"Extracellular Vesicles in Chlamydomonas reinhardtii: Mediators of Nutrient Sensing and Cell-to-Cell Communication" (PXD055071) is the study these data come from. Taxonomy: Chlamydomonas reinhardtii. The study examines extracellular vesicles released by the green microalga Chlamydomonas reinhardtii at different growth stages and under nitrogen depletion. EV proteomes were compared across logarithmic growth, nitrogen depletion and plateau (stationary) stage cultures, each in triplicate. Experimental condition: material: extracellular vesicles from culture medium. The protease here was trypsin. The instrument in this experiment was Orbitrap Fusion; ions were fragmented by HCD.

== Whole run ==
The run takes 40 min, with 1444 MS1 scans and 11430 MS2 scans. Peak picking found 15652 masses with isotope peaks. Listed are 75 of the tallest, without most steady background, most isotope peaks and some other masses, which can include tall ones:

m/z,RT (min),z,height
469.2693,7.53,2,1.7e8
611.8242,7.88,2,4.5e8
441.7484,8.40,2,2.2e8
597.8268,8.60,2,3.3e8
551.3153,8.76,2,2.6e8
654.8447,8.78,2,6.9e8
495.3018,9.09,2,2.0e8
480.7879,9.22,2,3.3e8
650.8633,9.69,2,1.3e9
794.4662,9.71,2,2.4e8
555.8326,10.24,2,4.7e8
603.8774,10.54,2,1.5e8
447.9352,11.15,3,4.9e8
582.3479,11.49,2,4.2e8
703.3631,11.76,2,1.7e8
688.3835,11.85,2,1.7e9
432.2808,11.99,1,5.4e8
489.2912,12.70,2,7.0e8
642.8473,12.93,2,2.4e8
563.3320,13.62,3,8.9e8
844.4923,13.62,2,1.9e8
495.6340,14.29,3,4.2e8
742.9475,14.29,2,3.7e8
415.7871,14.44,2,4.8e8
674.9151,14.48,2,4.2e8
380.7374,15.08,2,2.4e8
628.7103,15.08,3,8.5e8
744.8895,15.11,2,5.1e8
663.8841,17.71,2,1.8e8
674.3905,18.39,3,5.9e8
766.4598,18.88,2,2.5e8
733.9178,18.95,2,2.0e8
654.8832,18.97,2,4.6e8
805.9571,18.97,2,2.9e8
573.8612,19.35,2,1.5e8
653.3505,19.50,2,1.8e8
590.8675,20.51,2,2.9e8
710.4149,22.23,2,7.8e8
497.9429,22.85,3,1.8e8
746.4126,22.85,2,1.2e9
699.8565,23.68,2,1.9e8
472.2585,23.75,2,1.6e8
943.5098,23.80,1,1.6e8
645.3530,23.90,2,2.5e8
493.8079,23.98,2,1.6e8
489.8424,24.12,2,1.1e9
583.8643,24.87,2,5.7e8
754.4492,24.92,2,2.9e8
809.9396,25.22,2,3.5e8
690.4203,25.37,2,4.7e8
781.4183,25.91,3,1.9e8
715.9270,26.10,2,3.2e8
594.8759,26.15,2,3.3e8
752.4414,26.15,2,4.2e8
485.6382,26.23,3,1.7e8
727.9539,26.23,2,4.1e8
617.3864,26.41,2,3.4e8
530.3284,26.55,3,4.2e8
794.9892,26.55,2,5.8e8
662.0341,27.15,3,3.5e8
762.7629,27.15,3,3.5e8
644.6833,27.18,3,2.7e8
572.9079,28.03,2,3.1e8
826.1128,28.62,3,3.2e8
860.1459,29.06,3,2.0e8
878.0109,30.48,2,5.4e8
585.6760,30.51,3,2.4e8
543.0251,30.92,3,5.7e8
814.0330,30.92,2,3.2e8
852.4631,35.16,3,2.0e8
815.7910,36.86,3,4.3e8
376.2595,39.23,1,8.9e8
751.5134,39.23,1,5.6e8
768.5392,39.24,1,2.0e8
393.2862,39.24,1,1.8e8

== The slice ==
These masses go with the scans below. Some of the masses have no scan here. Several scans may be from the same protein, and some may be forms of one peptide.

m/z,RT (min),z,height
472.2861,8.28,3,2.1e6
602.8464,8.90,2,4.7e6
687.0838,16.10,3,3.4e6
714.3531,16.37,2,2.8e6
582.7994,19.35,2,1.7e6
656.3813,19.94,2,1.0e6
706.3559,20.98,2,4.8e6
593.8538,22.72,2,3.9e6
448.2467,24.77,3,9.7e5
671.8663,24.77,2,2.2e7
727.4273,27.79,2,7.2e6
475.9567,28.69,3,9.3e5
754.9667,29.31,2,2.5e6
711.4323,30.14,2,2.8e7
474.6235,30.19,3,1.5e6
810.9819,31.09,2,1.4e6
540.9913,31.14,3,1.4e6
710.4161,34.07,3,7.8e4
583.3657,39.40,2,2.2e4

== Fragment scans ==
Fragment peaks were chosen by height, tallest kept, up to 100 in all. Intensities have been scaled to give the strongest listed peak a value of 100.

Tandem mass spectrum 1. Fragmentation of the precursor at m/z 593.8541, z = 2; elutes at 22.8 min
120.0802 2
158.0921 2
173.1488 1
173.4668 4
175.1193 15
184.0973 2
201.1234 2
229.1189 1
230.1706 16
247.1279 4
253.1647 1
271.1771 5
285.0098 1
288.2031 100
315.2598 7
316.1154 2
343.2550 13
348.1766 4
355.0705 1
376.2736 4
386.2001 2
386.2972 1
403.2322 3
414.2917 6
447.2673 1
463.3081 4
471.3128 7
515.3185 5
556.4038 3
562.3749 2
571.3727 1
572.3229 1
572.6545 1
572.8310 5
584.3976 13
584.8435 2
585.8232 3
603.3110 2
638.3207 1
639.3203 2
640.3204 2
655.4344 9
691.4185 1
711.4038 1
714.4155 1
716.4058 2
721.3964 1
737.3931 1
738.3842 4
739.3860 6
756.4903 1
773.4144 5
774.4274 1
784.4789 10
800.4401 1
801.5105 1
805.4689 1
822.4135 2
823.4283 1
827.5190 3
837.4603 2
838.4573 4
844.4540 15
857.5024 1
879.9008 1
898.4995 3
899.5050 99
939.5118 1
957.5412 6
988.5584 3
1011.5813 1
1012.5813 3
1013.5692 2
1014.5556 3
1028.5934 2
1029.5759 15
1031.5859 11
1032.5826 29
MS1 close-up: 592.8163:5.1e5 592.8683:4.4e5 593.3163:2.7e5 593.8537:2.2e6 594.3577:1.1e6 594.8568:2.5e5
Ions assigned: 175.1193 [y1 +R], 288.2031 [y2 +I], 403.2322 [y3 +D], 603.3110 [y5 +AE], 773.4144 [y7 +GI], 844.4540 [y8 +A], 343.2550 [b1 +[TMT6plex]-I], 414.2917 [b2 +A], 471.3128 [b3 +G], 584.3976 [b4 +I], 655.4344 [b5 +A], 784.4789 [b6 +E], 899.5050 [b7 +D], 1012.5813 [b8 +I], 158.0921 [y1-NH3], 271.1771 [y2-NH3], 386.2001 [y3-NH3], 315.2598 [a1], 386.2972 [a2], 556.4038 [a4], 584.8435 [parent-H2O²⁺], 201.1234 [DI-CO internal], 229.1189 [DI internal], 316.1154 [AED internal], 230.1706 [intact tag]
Putative peptide: [TMT6plex]-IAGIAEDIR - strong

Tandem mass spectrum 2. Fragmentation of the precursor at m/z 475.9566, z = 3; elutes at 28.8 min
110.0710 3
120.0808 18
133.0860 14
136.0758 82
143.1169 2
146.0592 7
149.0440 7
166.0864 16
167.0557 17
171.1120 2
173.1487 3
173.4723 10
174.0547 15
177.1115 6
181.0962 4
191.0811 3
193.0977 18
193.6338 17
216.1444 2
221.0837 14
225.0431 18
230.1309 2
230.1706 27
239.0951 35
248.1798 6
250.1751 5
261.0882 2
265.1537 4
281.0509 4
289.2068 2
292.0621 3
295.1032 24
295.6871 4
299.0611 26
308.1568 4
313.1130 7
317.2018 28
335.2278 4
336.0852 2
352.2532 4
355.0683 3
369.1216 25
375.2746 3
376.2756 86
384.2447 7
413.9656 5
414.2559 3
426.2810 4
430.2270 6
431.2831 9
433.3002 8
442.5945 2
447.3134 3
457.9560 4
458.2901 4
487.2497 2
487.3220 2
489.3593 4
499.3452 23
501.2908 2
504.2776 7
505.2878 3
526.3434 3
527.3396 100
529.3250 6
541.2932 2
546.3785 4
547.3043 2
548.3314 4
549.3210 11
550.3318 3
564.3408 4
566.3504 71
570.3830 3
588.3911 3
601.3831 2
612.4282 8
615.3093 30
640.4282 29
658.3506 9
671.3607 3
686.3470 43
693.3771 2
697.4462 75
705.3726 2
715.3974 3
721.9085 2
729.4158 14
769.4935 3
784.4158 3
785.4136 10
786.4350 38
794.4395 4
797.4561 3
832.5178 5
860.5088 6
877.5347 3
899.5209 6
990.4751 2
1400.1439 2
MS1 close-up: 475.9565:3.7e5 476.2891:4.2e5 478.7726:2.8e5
Ions assigned: 376.2756 [y1 +K[TMT6plex]], 566.3504 [y2 +W[Trp->Kynurenin]], 729.4158 [y3 +Y], 786.4350 [y4 +G], 899.5209 [y5 +L], 317.2018 [b1 +[TMT6plex]-S], 414.2559 [b2 +P], 527.3396 [b3 +I], 640.4282 [b4 +L], 697.4462 [b5 +G], 860.5088 [b6 +Y], 549.3210 [y2-NH3], 289.2068 [a1], 499.3452 [a3], 612.4282 [a4], 832.5178 [a6], 143.1169 [LG-CO internal], 171.1120 [LG internal], 136.0758 [immonium Y], 230.1706 [intact tag]
Putative peptide: [TMT6plex]-SPILGYW[Trp->Kynurenin]K[TMT6plex] - strong

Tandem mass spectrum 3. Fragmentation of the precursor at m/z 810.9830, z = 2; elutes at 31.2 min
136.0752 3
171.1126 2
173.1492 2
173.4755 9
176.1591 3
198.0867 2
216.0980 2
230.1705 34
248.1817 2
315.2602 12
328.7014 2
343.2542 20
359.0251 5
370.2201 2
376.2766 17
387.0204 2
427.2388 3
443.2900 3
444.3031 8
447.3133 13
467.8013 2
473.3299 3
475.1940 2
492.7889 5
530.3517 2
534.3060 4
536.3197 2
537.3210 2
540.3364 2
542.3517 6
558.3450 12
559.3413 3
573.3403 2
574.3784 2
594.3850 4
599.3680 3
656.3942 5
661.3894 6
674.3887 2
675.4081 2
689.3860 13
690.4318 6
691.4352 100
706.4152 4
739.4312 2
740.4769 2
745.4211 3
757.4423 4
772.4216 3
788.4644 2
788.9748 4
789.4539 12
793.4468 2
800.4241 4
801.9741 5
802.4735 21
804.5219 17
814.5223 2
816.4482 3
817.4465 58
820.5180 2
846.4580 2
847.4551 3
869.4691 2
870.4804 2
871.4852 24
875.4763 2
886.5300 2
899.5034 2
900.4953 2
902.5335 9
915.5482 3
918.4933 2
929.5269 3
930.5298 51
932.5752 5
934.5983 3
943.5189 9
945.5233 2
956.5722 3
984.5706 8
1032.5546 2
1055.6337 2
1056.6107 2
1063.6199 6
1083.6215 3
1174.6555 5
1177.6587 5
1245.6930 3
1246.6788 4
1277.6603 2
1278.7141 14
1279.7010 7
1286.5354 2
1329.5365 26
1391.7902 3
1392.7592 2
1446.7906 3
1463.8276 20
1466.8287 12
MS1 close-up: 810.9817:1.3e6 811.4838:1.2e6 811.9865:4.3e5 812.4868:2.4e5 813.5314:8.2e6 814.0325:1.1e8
Ions assigned: 376.2766 [y1 +K[TMT6plex]], 447.3133 [y2 +A], 594.3850 [y3 +F], 691.4352 [y4 +P], 804.5219 [y5 +I], 932.5752 [y6 +Q], 1063.6199 [y7 +M], 1177.6587 [y8 +N], 1278.7141 [y9 +T], 343.2542 [b1 +[TMT6plex]-I], 444.3031 [b2 +T], 558.3450 [b3 +N], 689.3860 [b4 +M], 817.4465 [b5 +Q], 930.5298 [b6 +I], 1174.6555 [b8 +PF], 1245.6930 [b9 +A], 915.5482 [y6-NH3], 540.3364 [b3-H2O], 800.4241 [b5-NH3], 315.2602 [a1], 530.3517 [a3], 661.3894 [a4], 789.4539 [a5], 902.5335 [a6], 801.9741 [parent-H2O²⁺], 802.4735 [parent-NH3²⁺], 198.0867 [TN-H2O internal], 216.0980 [TN internal], 230.1705 [intact tag]
Putative peptide: [TMT6plex]-ITNMQIPFAK[TMT6plex] - very strong

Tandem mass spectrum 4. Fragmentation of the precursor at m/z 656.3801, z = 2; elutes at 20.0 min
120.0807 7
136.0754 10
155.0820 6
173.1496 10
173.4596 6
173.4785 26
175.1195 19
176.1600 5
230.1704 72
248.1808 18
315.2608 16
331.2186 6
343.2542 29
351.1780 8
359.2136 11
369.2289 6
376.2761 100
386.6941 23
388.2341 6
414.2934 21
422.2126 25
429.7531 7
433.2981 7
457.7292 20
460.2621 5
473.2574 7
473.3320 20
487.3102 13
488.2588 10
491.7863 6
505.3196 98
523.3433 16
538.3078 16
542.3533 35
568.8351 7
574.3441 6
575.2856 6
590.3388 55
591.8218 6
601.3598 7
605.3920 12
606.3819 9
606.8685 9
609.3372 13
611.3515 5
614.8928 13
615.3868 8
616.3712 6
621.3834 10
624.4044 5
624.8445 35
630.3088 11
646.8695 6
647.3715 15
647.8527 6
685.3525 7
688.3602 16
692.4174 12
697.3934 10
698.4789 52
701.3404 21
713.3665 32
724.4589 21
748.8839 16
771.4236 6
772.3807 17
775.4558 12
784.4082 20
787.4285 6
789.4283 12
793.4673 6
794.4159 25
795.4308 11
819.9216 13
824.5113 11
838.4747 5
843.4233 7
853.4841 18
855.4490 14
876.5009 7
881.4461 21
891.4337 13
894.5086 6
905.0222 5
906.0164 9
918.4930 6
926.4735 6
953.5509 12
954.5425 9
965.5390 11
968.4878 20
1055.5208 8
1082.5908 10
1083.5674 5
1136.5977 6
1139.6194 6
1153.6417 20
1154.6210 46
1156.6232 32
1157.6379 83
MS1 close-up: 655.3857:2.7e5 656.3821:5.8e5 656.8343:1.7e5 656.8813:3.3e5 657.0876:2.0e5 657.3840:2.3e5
Ions assigned: 376.2761 [y1 +K[TMT6plex]], 523.3433 [y2 +F], 824.5113 [y5 +SLT], 953.5509 [y6 +E], 359.2136 [b1 +[TMT6plex]-E], 488.2588 [b2 +E], 575.2856 [b3 +S], 688.3602 [b4 +L], 789.4283 [b5 +T], 606.3819 [y3-H2O], 771.4236 [b5-H2O], 918.4930 [b6-H2O], 331.2186 [a1], 460.2621 [a2], 647.3715 [parent-H2O²⁺], 120.0807 [immonium F], 230.1704 [intact tag]
Putative peptide: [TMT6plex]-EESLTFK[TMT6plex] - strong

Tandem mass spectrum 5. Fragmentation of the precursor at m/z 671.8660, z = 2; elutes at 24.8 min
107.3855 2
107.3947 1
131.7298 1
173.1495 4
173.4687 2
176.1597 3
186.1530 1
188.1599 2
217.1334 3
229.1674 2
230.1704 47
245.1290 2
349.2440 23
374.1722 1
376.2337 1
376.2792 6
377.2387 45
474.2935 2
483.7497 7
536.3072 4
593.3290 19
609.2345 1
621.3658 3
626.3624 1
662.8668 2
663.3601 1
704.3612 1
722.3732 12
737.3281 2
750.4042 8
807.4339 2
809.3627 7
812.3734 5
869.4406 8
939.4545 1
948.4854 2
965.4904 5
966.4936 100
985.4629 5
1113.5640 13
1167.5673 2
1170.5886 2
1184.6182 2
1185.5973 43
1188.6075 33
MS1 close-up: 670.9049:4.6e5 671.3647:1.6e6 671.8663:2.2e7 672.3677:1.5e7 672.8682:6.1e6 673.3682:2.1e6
Ions assigned: 376.2792 [y1 +K[TMT6plex]], 536.3072 [y2 +C[Carbamidomethyl]], 593.3290 [y3 +G], 722.3732 [y4 +E], 869.4406 [y5 +F], 966.4936 [y6 +P], 483.7497 [y6²⁺], 377.2387 [b1 +[TMT6plex]-F], 474.2935 [b2 +P], 621.3658 [b3 +F], 750.4042 [b4 +E], 807.4339 [b5 +G], 704.3612 [y4-H2O], 948.4854 [y6-H2O], 349.2440 [a1], 662.8668 [parent-H2O²⁺], 663.3601 [parent-NH3²⁺], 217.1334 [PF-CO internal], 245.1290 [PF internal], 374.1722 [PFE internal], 230.1704 [intact tag]
Putative peptide: [TMT6plex]-FPFEGC[Carbamidomethyl]K[TMT6plex] - very strong

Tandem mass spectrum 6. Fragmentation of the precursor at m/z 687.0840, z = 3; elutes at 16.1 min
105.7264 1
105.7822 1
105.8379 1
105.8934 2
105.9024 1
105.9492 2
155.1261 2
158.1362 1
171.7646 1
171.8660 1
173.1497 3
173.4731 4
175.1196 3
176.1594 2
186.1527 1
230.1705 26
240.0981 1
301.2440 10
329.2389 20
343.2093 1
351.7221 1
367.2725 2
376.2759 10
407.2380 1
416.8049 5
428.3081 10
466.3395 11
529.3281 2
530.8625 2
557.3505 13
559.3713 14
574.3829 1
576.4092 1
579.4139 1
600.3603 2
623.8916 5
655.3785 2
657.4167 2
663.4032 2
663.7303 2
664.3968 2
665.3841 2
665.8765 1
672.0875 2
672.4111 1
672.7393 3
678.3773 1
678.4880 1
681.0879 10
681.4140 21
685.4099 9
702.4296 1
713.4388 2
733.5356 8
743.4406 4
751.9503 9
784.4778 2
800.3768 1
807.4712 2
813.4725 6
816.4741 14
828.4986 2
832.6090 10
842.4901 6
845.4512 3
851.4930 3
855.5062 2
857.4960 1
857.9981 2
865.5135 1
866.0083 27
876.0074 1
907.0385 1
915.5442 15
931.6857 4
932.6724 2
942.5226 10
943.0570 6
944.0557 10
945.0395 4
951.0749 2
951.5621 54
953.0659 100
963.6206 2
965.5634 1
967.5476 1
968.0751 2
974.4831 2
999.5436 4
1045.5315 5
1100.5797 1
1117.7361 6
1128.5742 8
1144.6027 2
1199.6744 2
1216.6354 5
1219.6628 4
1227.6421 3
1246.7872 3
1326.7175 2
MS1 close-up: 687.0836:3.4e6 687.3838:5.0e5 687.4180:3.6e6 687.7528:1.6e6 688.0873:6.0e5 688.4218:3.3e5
Ions assigned: 376.2759 [y1 +K[TMT6plex]], 733.5356 [y2 +K[TMT6plex]], 367.2725 [y2²⁺], 832.6090 [y3 +V], 416.8049 [y3²⁺], 466.3395 [y4²⁺ +V], 530.8625 [y5²⁺ +E], 1117.7361 [y6 +G], 559.3713 [y6²⁺], 1246.7872 [y7 +E], 623.8916 [y7²⁺], 751.9503 [y9²⁺ +QQ], 816.4741 [y10²⁺ +E], 866.0083 [y11²⁺ +V], 329.2389 [b1 +[TMT6plex]-V], 428.3081 [b2 +V], 557.3505 [b3 +E], 685.4099 [b4 +Q], 813.4725 [b5 +Q], 942.5226 [b6 +E], 999.5436 [b7 +G], 1128.5742 [b8 +E], 1227.6421 [b9 +V], 1326.7175 [b10 +V], 842.4901 [b11²⁺ +K[TMT6plex]], 743.4406 [y9-NH3²⁺], 807.4712 [y10-H2O²⁺], 857.4960 [y11-NH3²⁺], 301.2440 [a1], 657.4167 [a4], 1100.5797 [a8], 681.0879 [parent-H2O³⁺], 681.4140 [parent-NH3³⁺], 230.1705 [intact tag], 857.9981 [y11-NH3²⁺+i]
Putative peptide: [TMT6plex]-VVEQQEGEVVK[TMT6plex]K[TMT6plex] - very strong

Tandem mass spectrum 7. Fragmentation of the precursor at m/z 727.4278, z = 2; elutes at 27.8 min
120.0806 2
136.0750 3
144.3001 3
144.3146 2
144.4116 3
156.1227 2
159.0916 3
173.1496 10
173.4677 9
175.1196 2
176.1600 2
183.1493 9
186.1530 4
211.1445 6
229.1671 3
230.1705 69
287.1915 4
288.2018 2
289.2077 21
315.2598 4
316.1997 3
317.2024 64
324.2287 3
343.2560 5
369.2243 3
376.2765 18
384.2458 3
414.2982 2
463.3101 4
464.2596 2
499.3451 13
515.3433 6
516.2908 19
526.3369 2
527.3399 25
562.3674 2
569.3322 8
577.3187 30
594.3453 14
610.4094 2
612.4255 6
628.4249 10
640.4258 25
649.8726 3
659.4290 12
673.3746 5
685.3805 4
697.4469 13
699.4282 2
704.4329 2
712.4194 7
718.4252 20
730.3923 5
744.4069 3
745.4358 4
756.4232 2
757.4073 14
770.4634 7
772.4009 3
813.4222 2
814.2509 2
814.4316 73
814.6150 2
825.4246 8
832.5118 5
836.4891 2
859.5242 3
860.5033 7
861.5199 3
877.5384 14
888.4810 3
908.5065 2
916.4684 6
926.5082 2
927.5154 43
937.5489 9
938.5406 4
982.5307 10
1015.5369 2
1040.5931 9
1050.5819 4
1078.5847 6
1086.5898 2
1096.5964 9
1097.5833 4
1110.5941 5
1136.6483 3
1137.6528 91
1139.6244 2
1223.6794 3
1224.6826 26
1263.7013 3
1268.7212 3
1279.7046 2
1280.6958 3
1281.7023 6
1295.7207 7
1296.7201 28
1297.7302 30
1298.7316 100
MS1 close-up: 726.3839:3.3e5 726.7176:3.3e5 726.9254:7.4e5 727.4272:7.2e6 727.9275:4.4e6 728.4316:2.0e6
Relative to scan 2, this peptide measures about 27.99 Da heavier. Shared peaks include that scan's b1, b3, b4, b5, b6 and y1. Moved by the same mass: that scan's y2 to 594.3453, y3 to 757.4073, y4 to 814.4316, y5 to 927.5154.
Ions assigned: 376.2765 [y1 +K[TMT6plex]], 594.3453 [y2 +W[Dioxidation]], 757.4073 [y3 +Y], 814.4316 [y4 +G], 927.5154 [y5 +L], 464.2596 [y5²⁺], 1040.5931 [y6 +I], 1137.6528 [y7 +P], 569.3322 [y7²⁺], 317.2024 [b1 +[TMT6plex]-S], 527.3399 [b3 +PI], 640.4258 [b4 +L], 697.4469 [b5 +G], 860.5033 [b6 +Y], 1078.5847 [b7 +W[Dioxidation]], 577.3187 [y2-NH3], 289.2077 [a1], 499.3451 [a3], 612.4255 [a4], 832.5118 [a6], 1050.5819 [a7], 718.4252 [parent-H2O²⁺], 183.1493 [PI-CO internal], 211.1445 [PI internal], 324.2287 [PIL internal], 136.0750 [immonium Y], 159.0916 [immonium W], 230.1705 [intact tag]
Putative peptide: [TMT6plex]-SPILGYW[Dioxidation]K[TMT6plex] - strong

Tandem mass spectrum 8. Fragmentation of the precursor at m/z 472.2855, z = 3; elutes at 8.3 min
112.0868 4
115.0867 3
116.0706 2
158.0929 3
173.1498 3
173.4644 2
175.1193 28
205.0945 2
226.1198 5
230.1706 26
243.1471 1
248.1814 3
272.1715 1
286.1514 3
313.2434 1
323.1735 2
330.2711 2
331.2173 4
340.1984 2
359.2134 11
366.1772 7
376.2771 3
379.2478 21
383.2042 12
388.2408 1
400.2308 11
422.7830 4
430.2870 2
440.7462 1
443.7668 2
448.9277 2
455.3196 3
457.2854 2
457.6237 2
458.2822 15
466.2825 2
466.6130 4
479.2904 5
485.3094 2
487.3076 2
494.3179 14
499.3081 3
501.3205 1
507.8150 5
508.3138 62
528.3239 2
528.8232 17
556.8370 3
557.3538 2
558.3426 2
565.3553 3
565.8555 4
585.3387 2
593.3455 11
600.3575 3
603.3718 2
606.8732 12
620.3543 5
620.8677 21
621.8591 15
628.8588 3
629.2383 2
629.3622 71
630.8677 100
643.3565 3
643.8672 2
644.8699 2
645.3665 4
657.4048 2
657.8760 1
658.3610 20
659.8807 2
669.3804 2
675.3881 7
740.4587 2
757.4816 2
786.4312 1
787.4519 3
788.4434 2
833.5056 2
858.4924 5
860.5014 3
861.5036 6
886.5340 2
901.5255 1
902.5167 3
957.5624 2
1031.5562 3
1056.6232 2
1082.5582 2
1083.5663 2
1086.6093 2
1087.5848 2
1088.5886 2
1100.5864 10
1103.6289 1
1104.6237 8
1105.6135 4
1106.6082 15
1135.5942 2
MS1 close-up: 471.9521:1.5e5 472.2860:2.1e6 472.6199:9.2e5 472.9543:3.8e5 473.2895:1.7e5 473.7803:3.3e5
Ions assigned: 175.1193 [y1 +R], 400.2308 [y3 +PQ], 757.4816 [y4 +K[TMT6plex]], 379.2478 [y4²⁺], 886.5340 [y5 +E], 443.7668 [y5²⁺], 957.5624 [y6 +A], 479.2904 [y6²⁺], 1056.6232 [y7 +V], 528.8232 [y7²⁺], 359.2134 [b1 +[TMT6plex]-E], 458.2822 [b2 +V], 658.3610 [b4 +AE], 508.3138 [b5²⁺ +K[TMT6plex]], 556.8370 [b6²⁺ +P], 620.8677 [b7²⁺ +Q], 158.0929 [y1-NH3], 286.1514 [y2-NH3], 383.2042 [y3-NH3], 740.4587 [y4-NH3], 499.3081 [b5-H2O²⁺], 331.2173 [a1], 430.2870 [a2], 501.3205 [a3], 466.2825 [parent-H2O³⁺], 466.6130 [parent-NH3³⁺], 558.3426 [AEK[TMT6plex] internal], 112.0868 [immonium R-NH3], 230.1706 [intact tag]
Putative peptide: [TMT6plex]-EVAEK[TMT6plex]PQR - very strong

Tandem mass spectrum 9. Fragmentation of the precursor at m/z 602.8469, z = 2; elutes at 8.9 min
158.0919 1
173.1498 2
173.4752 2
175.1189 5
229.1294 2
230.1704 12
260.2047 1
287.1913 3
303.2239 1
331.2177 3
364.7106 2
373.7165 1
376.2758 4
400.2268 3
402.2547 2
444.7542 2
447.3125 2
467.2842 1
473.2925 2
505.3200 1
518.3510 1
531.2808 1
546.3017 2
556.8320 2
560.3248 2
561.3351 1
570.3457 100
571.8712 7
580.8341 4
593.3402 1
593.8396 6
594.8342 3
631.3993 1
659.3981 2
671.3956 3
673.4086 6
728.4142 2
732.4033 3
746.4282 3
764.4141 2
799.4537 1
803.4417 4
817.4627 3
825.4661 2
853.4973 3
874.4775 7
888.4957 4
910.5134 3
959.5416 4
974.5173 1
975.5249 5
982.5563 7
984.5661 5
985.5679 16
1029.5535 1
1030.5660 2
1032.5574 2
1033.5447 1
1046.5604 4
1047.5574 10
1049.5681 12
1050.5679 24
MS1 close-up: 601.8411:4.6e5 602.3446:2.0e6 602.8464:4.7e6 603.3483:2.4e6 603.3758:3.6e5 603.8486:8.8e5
Ions assigned: 175.1189 [y1 +R], 546.3017 [y6], 732.4033 [y8 +SV], 803.4417 [y9 +A], 874.4775 [y10 +A], 331.2177 [b1 +[TMT6plex]-T], 402.2547 [b2 +A], 473.2925 [b3 +A], 560.3248 [b4 +S], 659.3981 [b5 +V], 746.4282 [b6 +S], 817.4627 [b7 +A], 888.4957 [b8 +A], 959.5416 [b9 +A], 1030.5660 [b10 +A], 158.0919 [y1-NH3], 229.1294 [y2-NH3], 728.4142 [b6-H2O], 799.4537 [b7-H2O], 303.2239 [a1], 631.3993 [a5], 593.8396 [parent-H2O²⁺], 230.1704 [intact tag]
Putative peptide: [TMT6plex]-TAASVSAAAAR - very strong

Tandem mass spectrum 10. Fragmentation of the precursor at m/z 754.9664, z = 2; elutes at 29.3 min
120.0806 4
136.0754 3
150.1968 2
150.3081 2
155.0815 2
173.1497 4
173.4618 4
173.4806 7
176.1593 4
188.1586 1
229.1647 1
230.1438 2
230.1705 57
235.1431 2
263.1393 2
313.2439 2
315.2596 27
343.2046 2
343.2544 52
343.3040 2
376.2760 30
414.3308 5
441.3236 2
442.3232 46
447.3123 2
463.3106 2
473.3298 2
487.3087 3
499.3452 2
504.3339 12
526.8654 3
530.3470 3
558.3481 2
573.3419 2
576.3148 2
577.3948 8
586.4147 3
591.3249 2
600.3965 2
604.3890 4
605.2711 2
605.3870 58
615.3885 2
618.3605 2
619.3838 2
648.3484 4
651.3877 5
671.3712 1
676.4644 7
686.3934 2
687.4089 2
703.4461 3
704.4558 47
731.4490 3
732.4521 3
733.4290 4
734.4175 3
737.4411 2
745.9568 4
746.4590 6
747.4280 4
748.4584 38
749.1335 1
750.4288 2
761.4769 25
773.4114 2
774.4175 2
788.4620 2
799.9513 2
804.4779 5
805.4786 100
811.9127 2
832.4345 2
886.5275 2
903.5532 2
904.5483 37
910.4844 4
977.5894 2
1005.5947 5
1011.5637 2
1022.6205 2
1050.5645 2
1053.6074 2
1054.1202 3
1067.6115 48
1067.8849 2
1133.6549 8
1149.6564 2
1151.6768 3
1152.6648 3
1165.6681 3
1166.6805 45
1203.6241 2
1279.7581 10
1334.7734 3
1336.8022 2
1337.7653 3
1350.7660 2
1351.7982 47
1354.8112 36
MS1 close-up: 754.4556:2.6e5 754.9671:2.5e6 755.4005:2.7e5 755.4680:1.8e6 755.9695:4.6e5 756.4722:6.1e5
Ions assigned: 376.2760 [y1 +K[TMT6plex]], 504.3339 [y2 +Q], 748.4584 [y4 +PF], 805.4786 [y5 +G], 904.5483 [y6 +V], 1067.6115 [y7 +Y], 1166.6805 [y8 +V], 343.2544 [b1 +[TMT6plex]-I], 442.3232 [b2 +V], 605.3870 [b3 +Y], 704.4558 [b4 +V], 761.4769 [b5 +G], 1005.5947 [b7 +PF], 1133.6549 [b8 +Q], 487.3087 [y2-NH3], 1149.6564 [y8-NH3], 315.2596 [a1], 414.3308 [a2], 577.3948 [a3], 676.4644 [a4], 745.9568 [parent-H2O²⁺], 746.4590 [parent-NH3²⁺], 155.0815 [GP internal], 235.1431 [VY-CO internal], 263.1393 [VY internal], 120.0806 [immonium F], 136.0754 [immonium Y], 230.1705 [intact tag]
Putative peptide: [TMT6plex]-IVYVGPFQK[TMT6plex] - very strong

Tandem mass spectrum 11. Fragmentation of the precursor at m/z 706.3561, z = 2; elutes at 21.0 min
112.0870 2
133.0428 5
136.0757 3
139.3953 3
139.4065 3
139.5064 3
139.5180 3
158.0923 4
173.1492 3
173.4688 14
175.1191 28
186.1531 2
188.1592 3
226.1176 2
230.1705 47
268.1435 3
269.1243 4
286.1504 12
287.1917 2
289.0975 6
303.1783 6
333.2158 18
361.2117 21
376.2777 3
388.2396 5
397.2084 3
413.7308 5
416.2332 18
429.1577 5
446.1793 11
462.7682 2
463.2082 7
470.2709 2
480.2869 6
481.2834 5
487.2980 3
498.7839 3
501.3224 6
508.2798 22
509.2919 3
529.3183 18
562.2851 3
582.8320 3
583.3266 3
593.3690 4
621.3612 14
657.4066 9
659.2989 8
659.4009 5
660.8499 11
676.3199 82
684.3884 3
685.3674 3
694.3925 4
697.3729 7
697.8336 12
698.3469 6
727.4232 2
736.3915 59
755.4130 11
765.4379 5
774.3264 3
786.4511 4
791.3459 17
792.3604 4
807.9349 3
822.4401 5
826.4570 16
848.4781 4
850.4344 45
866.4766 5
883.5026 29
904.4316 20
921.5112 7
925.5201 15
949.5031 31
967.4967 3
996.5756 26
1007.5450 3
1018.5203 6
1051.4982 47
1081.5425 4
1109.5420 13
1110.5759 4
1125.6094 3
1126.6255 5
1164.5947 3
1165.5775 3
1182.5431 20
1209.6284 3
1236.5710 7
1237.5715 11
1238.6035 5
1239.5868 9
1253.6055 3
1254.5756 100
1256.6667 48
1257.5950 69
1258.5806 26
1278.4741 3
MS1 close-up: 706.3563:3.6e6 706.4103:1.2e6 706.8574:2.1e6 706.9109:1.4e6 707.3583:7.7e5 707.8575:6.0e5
Ions assigned: 175.1191 [y1 +R], 303.1783 [y2 +Q], 463.2082 [y3 +C[Carbamidomethyl]], 676.3199 [y5 +NV], 791.3459 [y6 +D], 904.4316 [y7 +I], 1051.4982 [y8 +F], 361.2117 [b1 +[TMT6plex]-M], 508.2798 [b2 +F], 621.3612 [b3 +I], 736.3915 [b4 +D], 850.4344 [b5 +N], 949.5031 [b6 +V], 1109.5420 [b7 +C[Carbamidomethyl]], 158.0923 [y1-NH3], 286.1504 [y2-NH3], 446.1793 [y3-NH3], 659.2989 [y5-NH3], 774.3264 [y6-NH3], 333.2158 [a1], 480.2869 [a2], 593.3690 [a3], 822.4401 [a5], 921.5112 [a6], 1081.5425 [a7], 289.0975 [C[Carbamidomethyl]Q internal], 112.0870 [immonium R-NH3], 133.0428 [immonium C(cam)], 230.1705 [intact tag]
Putative peptide: [TMT6plex]-MFIDNVC[Carbamidomethyl]QR - very strong
Probably co-isolated: [TMT6plex]-GELPEAVALQR (2+, m/z 706.41): 416.2332 [b2], 487.2980 [y4], 529.3183 [b3], 657.4066 [y6], 755.4130 [b5], 786.4511 [y7], 826.4570 [b6], 883.5026 [y8], 925.5201 [b7]

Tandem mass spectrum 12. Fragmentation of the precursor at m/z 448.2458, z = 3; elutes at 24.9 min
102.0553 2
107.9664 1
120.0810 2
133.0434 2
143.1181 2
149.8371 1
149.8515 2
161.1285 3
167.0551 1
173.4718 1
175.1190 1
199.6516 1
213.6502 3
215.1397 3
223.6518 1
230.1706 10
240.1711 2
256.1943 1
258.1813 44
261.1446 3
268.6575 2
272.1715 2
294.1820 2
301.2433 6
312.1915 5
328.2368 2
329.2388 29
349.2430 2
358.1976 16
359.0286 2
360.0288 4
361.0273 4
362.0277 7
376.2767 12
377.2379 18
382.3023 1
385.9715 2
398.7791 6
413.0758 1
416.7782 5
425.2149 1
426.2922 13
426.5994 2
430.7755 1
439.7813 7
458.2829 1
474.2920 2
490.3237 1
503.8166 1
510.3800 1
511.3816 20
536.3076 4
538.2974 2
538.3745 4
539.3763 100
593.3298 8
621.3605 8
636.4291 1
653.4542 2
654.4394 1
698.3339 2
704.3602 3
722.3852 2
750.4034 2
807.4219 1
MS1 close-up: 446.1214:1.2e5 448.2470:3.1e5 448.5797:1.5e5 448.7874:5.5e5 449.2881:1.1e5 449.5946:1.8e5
The same neutral mass as scan 5, at another charge and at about the same time. The peaks in common include that scan's b1, b2, b3, b4, b5, y1, y2 and y3.
Ions assigned: 376.2767 [y1 +K[TMT6plex]], 536.3076 [y2 +C[Carbamidomethyl]], 268.6575 [y2²⁺], 593.3298 [y3 +G], 377.2379 [b1 +[TMT6plex]-F], 474.2920 [b2 +P], 621.3605 [b3 +F], 750.4034 [b4 +E], 807.4219 [b5 +G], 704.3602 [y4-H2O], 349.2430 [a1], 102.0553 [immonium E], 120.0810 [immonium F], 133.0434 [immonium C(cam)], 230.1706 [intact tag]
Putative peptide: [TMT6plex]-FPFEGC[Carbamidomethyl]K[TMT6plex] - very strong

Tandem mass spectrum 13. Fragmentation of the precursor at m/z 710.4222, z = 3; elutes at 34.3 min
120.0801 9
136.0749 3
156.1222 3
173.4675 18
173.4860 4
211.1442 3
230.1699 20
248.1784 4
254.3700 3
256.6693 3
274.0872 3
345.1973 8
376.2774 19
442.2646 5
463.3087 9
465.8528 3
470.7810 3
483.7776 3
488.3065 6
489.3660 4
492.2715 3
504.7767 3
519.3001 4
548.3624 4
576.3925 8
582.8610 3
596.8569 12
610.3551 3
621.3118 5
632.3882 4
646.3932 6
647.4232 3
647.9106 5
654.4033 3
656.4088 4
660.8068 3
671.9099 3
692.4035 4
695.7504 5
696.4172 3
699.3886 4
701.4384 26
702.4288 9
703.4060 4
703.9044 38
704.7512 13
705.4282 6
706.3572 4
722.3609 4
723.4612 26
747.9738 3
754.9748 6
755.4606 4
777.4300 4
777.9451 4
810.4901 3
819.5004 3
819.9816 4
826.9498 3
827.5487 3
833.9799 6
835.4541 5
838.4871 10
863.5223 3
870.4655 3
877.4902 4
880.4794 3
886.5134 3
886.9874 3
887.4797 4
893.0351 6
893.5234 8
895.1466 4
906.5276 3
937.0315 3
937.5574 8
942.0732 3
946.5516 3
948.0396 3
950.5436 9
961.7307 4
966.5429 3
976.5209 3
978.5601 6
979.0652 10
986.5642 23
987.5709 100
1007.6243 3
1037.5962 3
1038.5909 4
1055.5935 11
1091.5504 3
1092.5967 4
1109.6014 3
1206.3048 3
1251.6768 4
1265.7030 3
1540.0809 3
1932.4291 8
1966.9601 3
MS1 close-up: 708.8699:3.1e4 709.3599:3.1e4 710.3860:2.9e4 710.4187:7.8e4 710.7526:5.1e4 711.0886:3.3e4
Ions assigned: 376.2774 [y1 +K[TMT6plex]], 463.3087 [y2 +S], 576.3925 [y3 +L], 723.4612 [y4 +F], 838.4871 [y5 +D], 937.5574 [y6 +V], 647.9106 [y7²⁺ +K[TMT6plex]], 754.9748 [y9²⁺ +TL], 819.5004 [y10²⁺ +E], 893.0351 [y11²⁺ +F], 345.1973 [b1 +[TMT6plex]-D], 492.2715 [b2 +F], 621.3118 [b3 +E], 722.3609 [b4 +T], 835.4541 [b5 +L], 596.8569 [b6²⁺ +K[TMT6plex]], 646.3932 [b7²⁺ +V], 703.9044 [b8²⁺ +D], 777.4300 [b9²⁺ +F], 833.9799 [b10²⁺ +L], 877.4902 [b11²⁺ +S], 810.4901 [y10-H2O²⁺], 704.7512 [parent-NH3³⁺], 701.4384 [ETLK[TMT6plex] internal], 120.0801 [immonium F], 230.1699 [intact tag]
Putative peptide: [TMT6plex]-DFETLK[TMT6plex]VDFLSK[TMT6plex] - very strong

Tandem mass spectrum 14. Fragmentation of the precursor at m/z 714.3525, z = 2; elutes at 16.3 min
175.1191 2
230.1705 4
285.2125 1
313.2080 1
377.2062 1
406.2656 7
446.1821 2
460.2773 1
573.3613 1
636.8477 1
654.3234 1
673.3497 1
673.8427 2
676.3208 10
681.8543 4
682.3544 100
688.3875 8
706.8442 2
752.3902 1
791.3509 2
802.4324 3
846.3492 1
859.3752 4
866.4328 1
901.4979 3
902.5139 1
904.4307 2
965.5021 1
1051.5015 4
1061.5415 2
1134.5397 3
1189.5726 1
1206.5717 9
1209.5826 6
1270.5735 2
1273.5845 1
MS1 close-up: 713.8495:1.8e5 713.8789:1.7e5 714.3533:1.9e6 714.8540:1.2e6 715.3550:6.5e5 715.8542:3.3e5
Against scan 11, this peptide measures about 15.99 Da heavier. Recurring here: scan 11's y1, y5, y6, y7 and y8. Shifted by that mass: scan 11's b1 to 377.2062, b4 to 752.3902, b5 to 866.4328, b6 to 965.5021.
Ions assigned: 175.1191 [y1 +R], 676.3208 [y5], 791.3509 [y6 +D], 904.4307 [y7 +I], 1051.5015 [y8 +F], 377.2062 [b1 +[TMT6plex]-M[Oxidation]], 752.3902 [b4 +FID], 866.4328 [b5 +N], 965.5021 [b6 +V], 446.1821 [y3-NH3], 460.2773 [b2-CH4SO], 573.3613 [b3-CH4SO], 688.3875 [b4-CH4SO], 802.4324 [b5-CH4SO], 901.4979 [b6-CH4SO], 682.3544 [parent-CH4SO²⁺], 230.1705 [intact tag]
Putative peptide: [TMT6plex]-M[Oxidation]FIDNVC[Carbamidomethyl]QR - strong

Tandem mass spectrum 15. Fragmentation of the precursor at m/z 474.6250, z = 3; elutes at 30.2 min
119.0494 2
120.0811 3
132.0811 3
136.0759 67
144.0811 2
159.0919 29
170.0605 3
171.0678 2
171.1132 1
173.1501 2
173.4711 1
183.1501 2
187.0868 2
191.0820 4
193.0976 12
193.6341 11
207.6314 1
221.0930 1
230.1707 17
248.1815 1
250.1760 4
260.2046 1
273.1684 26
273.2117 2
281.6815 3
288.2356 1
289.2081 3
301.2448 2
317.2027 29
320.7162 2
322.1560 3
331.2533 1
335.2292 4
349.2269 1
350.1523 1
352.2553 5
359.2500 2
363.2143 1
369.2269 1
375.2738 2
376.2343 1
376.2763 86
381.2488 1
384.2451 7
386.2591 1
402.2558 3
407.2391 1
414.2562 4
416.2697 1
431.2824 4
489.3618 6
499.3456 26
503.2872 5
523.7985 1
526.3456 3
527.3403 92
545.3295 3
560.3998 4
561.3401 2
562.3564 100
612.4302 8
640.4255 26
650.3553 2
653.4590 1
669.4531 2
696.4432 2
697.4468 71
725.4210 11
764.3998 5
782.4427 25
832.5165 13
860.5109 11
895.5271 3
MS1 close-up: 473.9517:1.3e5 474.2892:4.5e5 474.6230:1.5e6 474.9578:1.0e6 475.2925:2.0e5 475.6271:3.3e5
Compared with scan 2, the neutral mass is about 3.99 Da lighter. Recurring here: scan 2's b1, b2, b3, b4, b5, b6 and y1. Shifted by that mass: scan 2's y2 to 562.3564, y3 to 725.4210, y4 to 782.4427, y5 to 895.5271.
Ions assigned: 376.2763 [y1 +K[TMT6plex]], 562.3564 [y2 +W], 281.6815 [y2²⁺], 725.4210 [y3 +Y], 363.2143 [y3²⁺], 782.4427 [y4 +G], 895.5271 [y5 +L], 369.2269 [y7³⁺ +PI], 317.2027 [b1 +[TMT6plex]-S], 414.2562 [b2 +P], 527.3403 [b3 +I], 640.4255 [b4 +L], 697.4468 [b5 +G], 860.5109 [b6 +Y], 359.2500 [y1-NH3], 545.3295 [y2-NH3], 273.1684 [y2-NH3²⁺], 289.2081 [a1], 386.2591 [a2], 499.3456 [a3], 612.4302 [a4], 669.4531 [a5], 832.5165 [a6], 171.1132 [LG internal], 193.0976 [GY-CO internal], 221.0930 [GY internal], 322.1560 [YW-CO internal], 350.1523 [YW internal], 381.2488 [PILG internal], 136.0759 [immonium Y], 159.0919 [immonium W], 230.1707 [intact tag]
Putative peptide: [TMT6plex]-SPILGYWK[TMT6plex] - very strong

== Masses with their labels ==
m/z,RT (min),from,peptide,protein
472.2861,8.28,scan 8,[TMT6plex]-EVAEK[TMT6plex]PQR,RRM domain-containing protein (A0A2K3DPK2)
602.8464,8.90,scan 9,[TMT6plex]-TAASVSAAAAR,RRM domain-containing protein (A0A2K3DPK2)
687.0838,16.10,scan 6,[TMT6plex]-VVEQQEGEVVK[TMT6plex]K[TMT6plex],Uncharacterized protein (A0A2K3DFI2)
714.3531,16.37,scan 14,[TMT6plex]-M[Oxidation]FIDNVC[Carbamidomethyl]QR,C-type lectin domain-containing protein (A0A2K3DW02)
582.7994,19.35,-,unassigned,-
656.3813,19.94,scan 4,[TMT6plex]-EESLTFK[TMT6plex],Uncharacterized protein (A0A2K3DFI2)
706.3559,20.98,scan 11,[TMT6plex]-MFIDNVC[Carbamidomethyl]QR,C-type lectin domain-containing protein (A0A2K3DW02)
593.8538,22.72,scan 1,[TMT6plex]-IAGIAEDIR,RRM domain-containing protein (A0A2K3DPK2)
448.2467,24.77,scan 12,[TMT6plex]-FPFEGC[Carbamidomethyl]K[TMT6plex],C-type lectin domain-containing protein (A0A2K3DW02)
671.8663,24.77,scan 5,[TMT6plex]-FPFEGC[Carbamidomethyl]K[TMT6plex],C-type lectin domain-containing protein (A0A2K3DW02)
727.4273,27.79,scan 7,[TMT6plex]-SPILGYW[Dioxidation]K[TMT6plex],Glutathione S-transferase class-mu 26 kDa isozyme (P08515)
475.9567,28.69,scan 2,[TMT6plex]-SPILGYW[Trp->Kynurenin]K[TMT6plex],Glutathione S-transferase class-mu 26 kDa isozyme (P08515)
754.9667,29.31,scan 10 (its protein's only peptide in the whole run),[TMT6plex]-IVYVGPFQK[TMT6plex],Polyadenylate-binding protein (A0A2K3E7A5) (rests on one peptide)
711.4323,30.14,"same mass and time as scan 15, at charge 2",[TMT6plex]-SPILGYWK[TMT6plex],Glutathione S-transferase class-mu 26 kDa isozyme (P08515)
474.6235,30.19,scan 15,[TMT6plex]-SPILGYWK[TMT6plex],Glutathione S-transferase class-mu 26 kDa isozyme (P08515)
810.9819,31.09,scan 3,[TMT6plex]-ITNMQIPFAK[TMT6plex],C-type lectin domain-containing protein (A0A2K3DW02)
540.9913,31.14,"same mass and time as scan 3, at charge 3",[TMT6plex]-ITNMQIPFAK[TMT6plex],C-type lectin domain-containing protein (A0A2K3DW02)
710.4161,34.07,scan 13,[TMT6plex]-DFETLK[TMT6plex]VDFLSK[TMT6plex],Glutathione S-transferase class-mu 26 kDa isozyme (P08515)
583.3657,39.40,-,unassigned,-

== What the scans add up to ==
- Scans 1, 8 and 9: 3 peptides of RRM domain-containing protein (CHLRE_06g280475v5, A0A2K3DPK2). These scans cover residues 276-292 and 414-424 of its 1252 residues.
- Scans 2, 7, 13 and 15: 2 peptides of Glutathione S-transferase class-mu 26 kDa isozyme (P08515, Schistosoma japonicum). These scans cover residues 2-9 and 114-125 of its 218 residues.
- Scans 3, 5, 11, 12 and 14: 3 peptides of C-type lectin domain-containing protein (CHLRE_03g155750v5, A0A2K3DW02). These scans cover residues 53-59, 115-123 and 155-164 of its 629 residues.
- Scans 4 and 6: 2 peptides of Uncharacterized protein (CHLRE_09g409350v5, A0A2K3DFI2). These scans cover residues 336-354 of its 618 residues.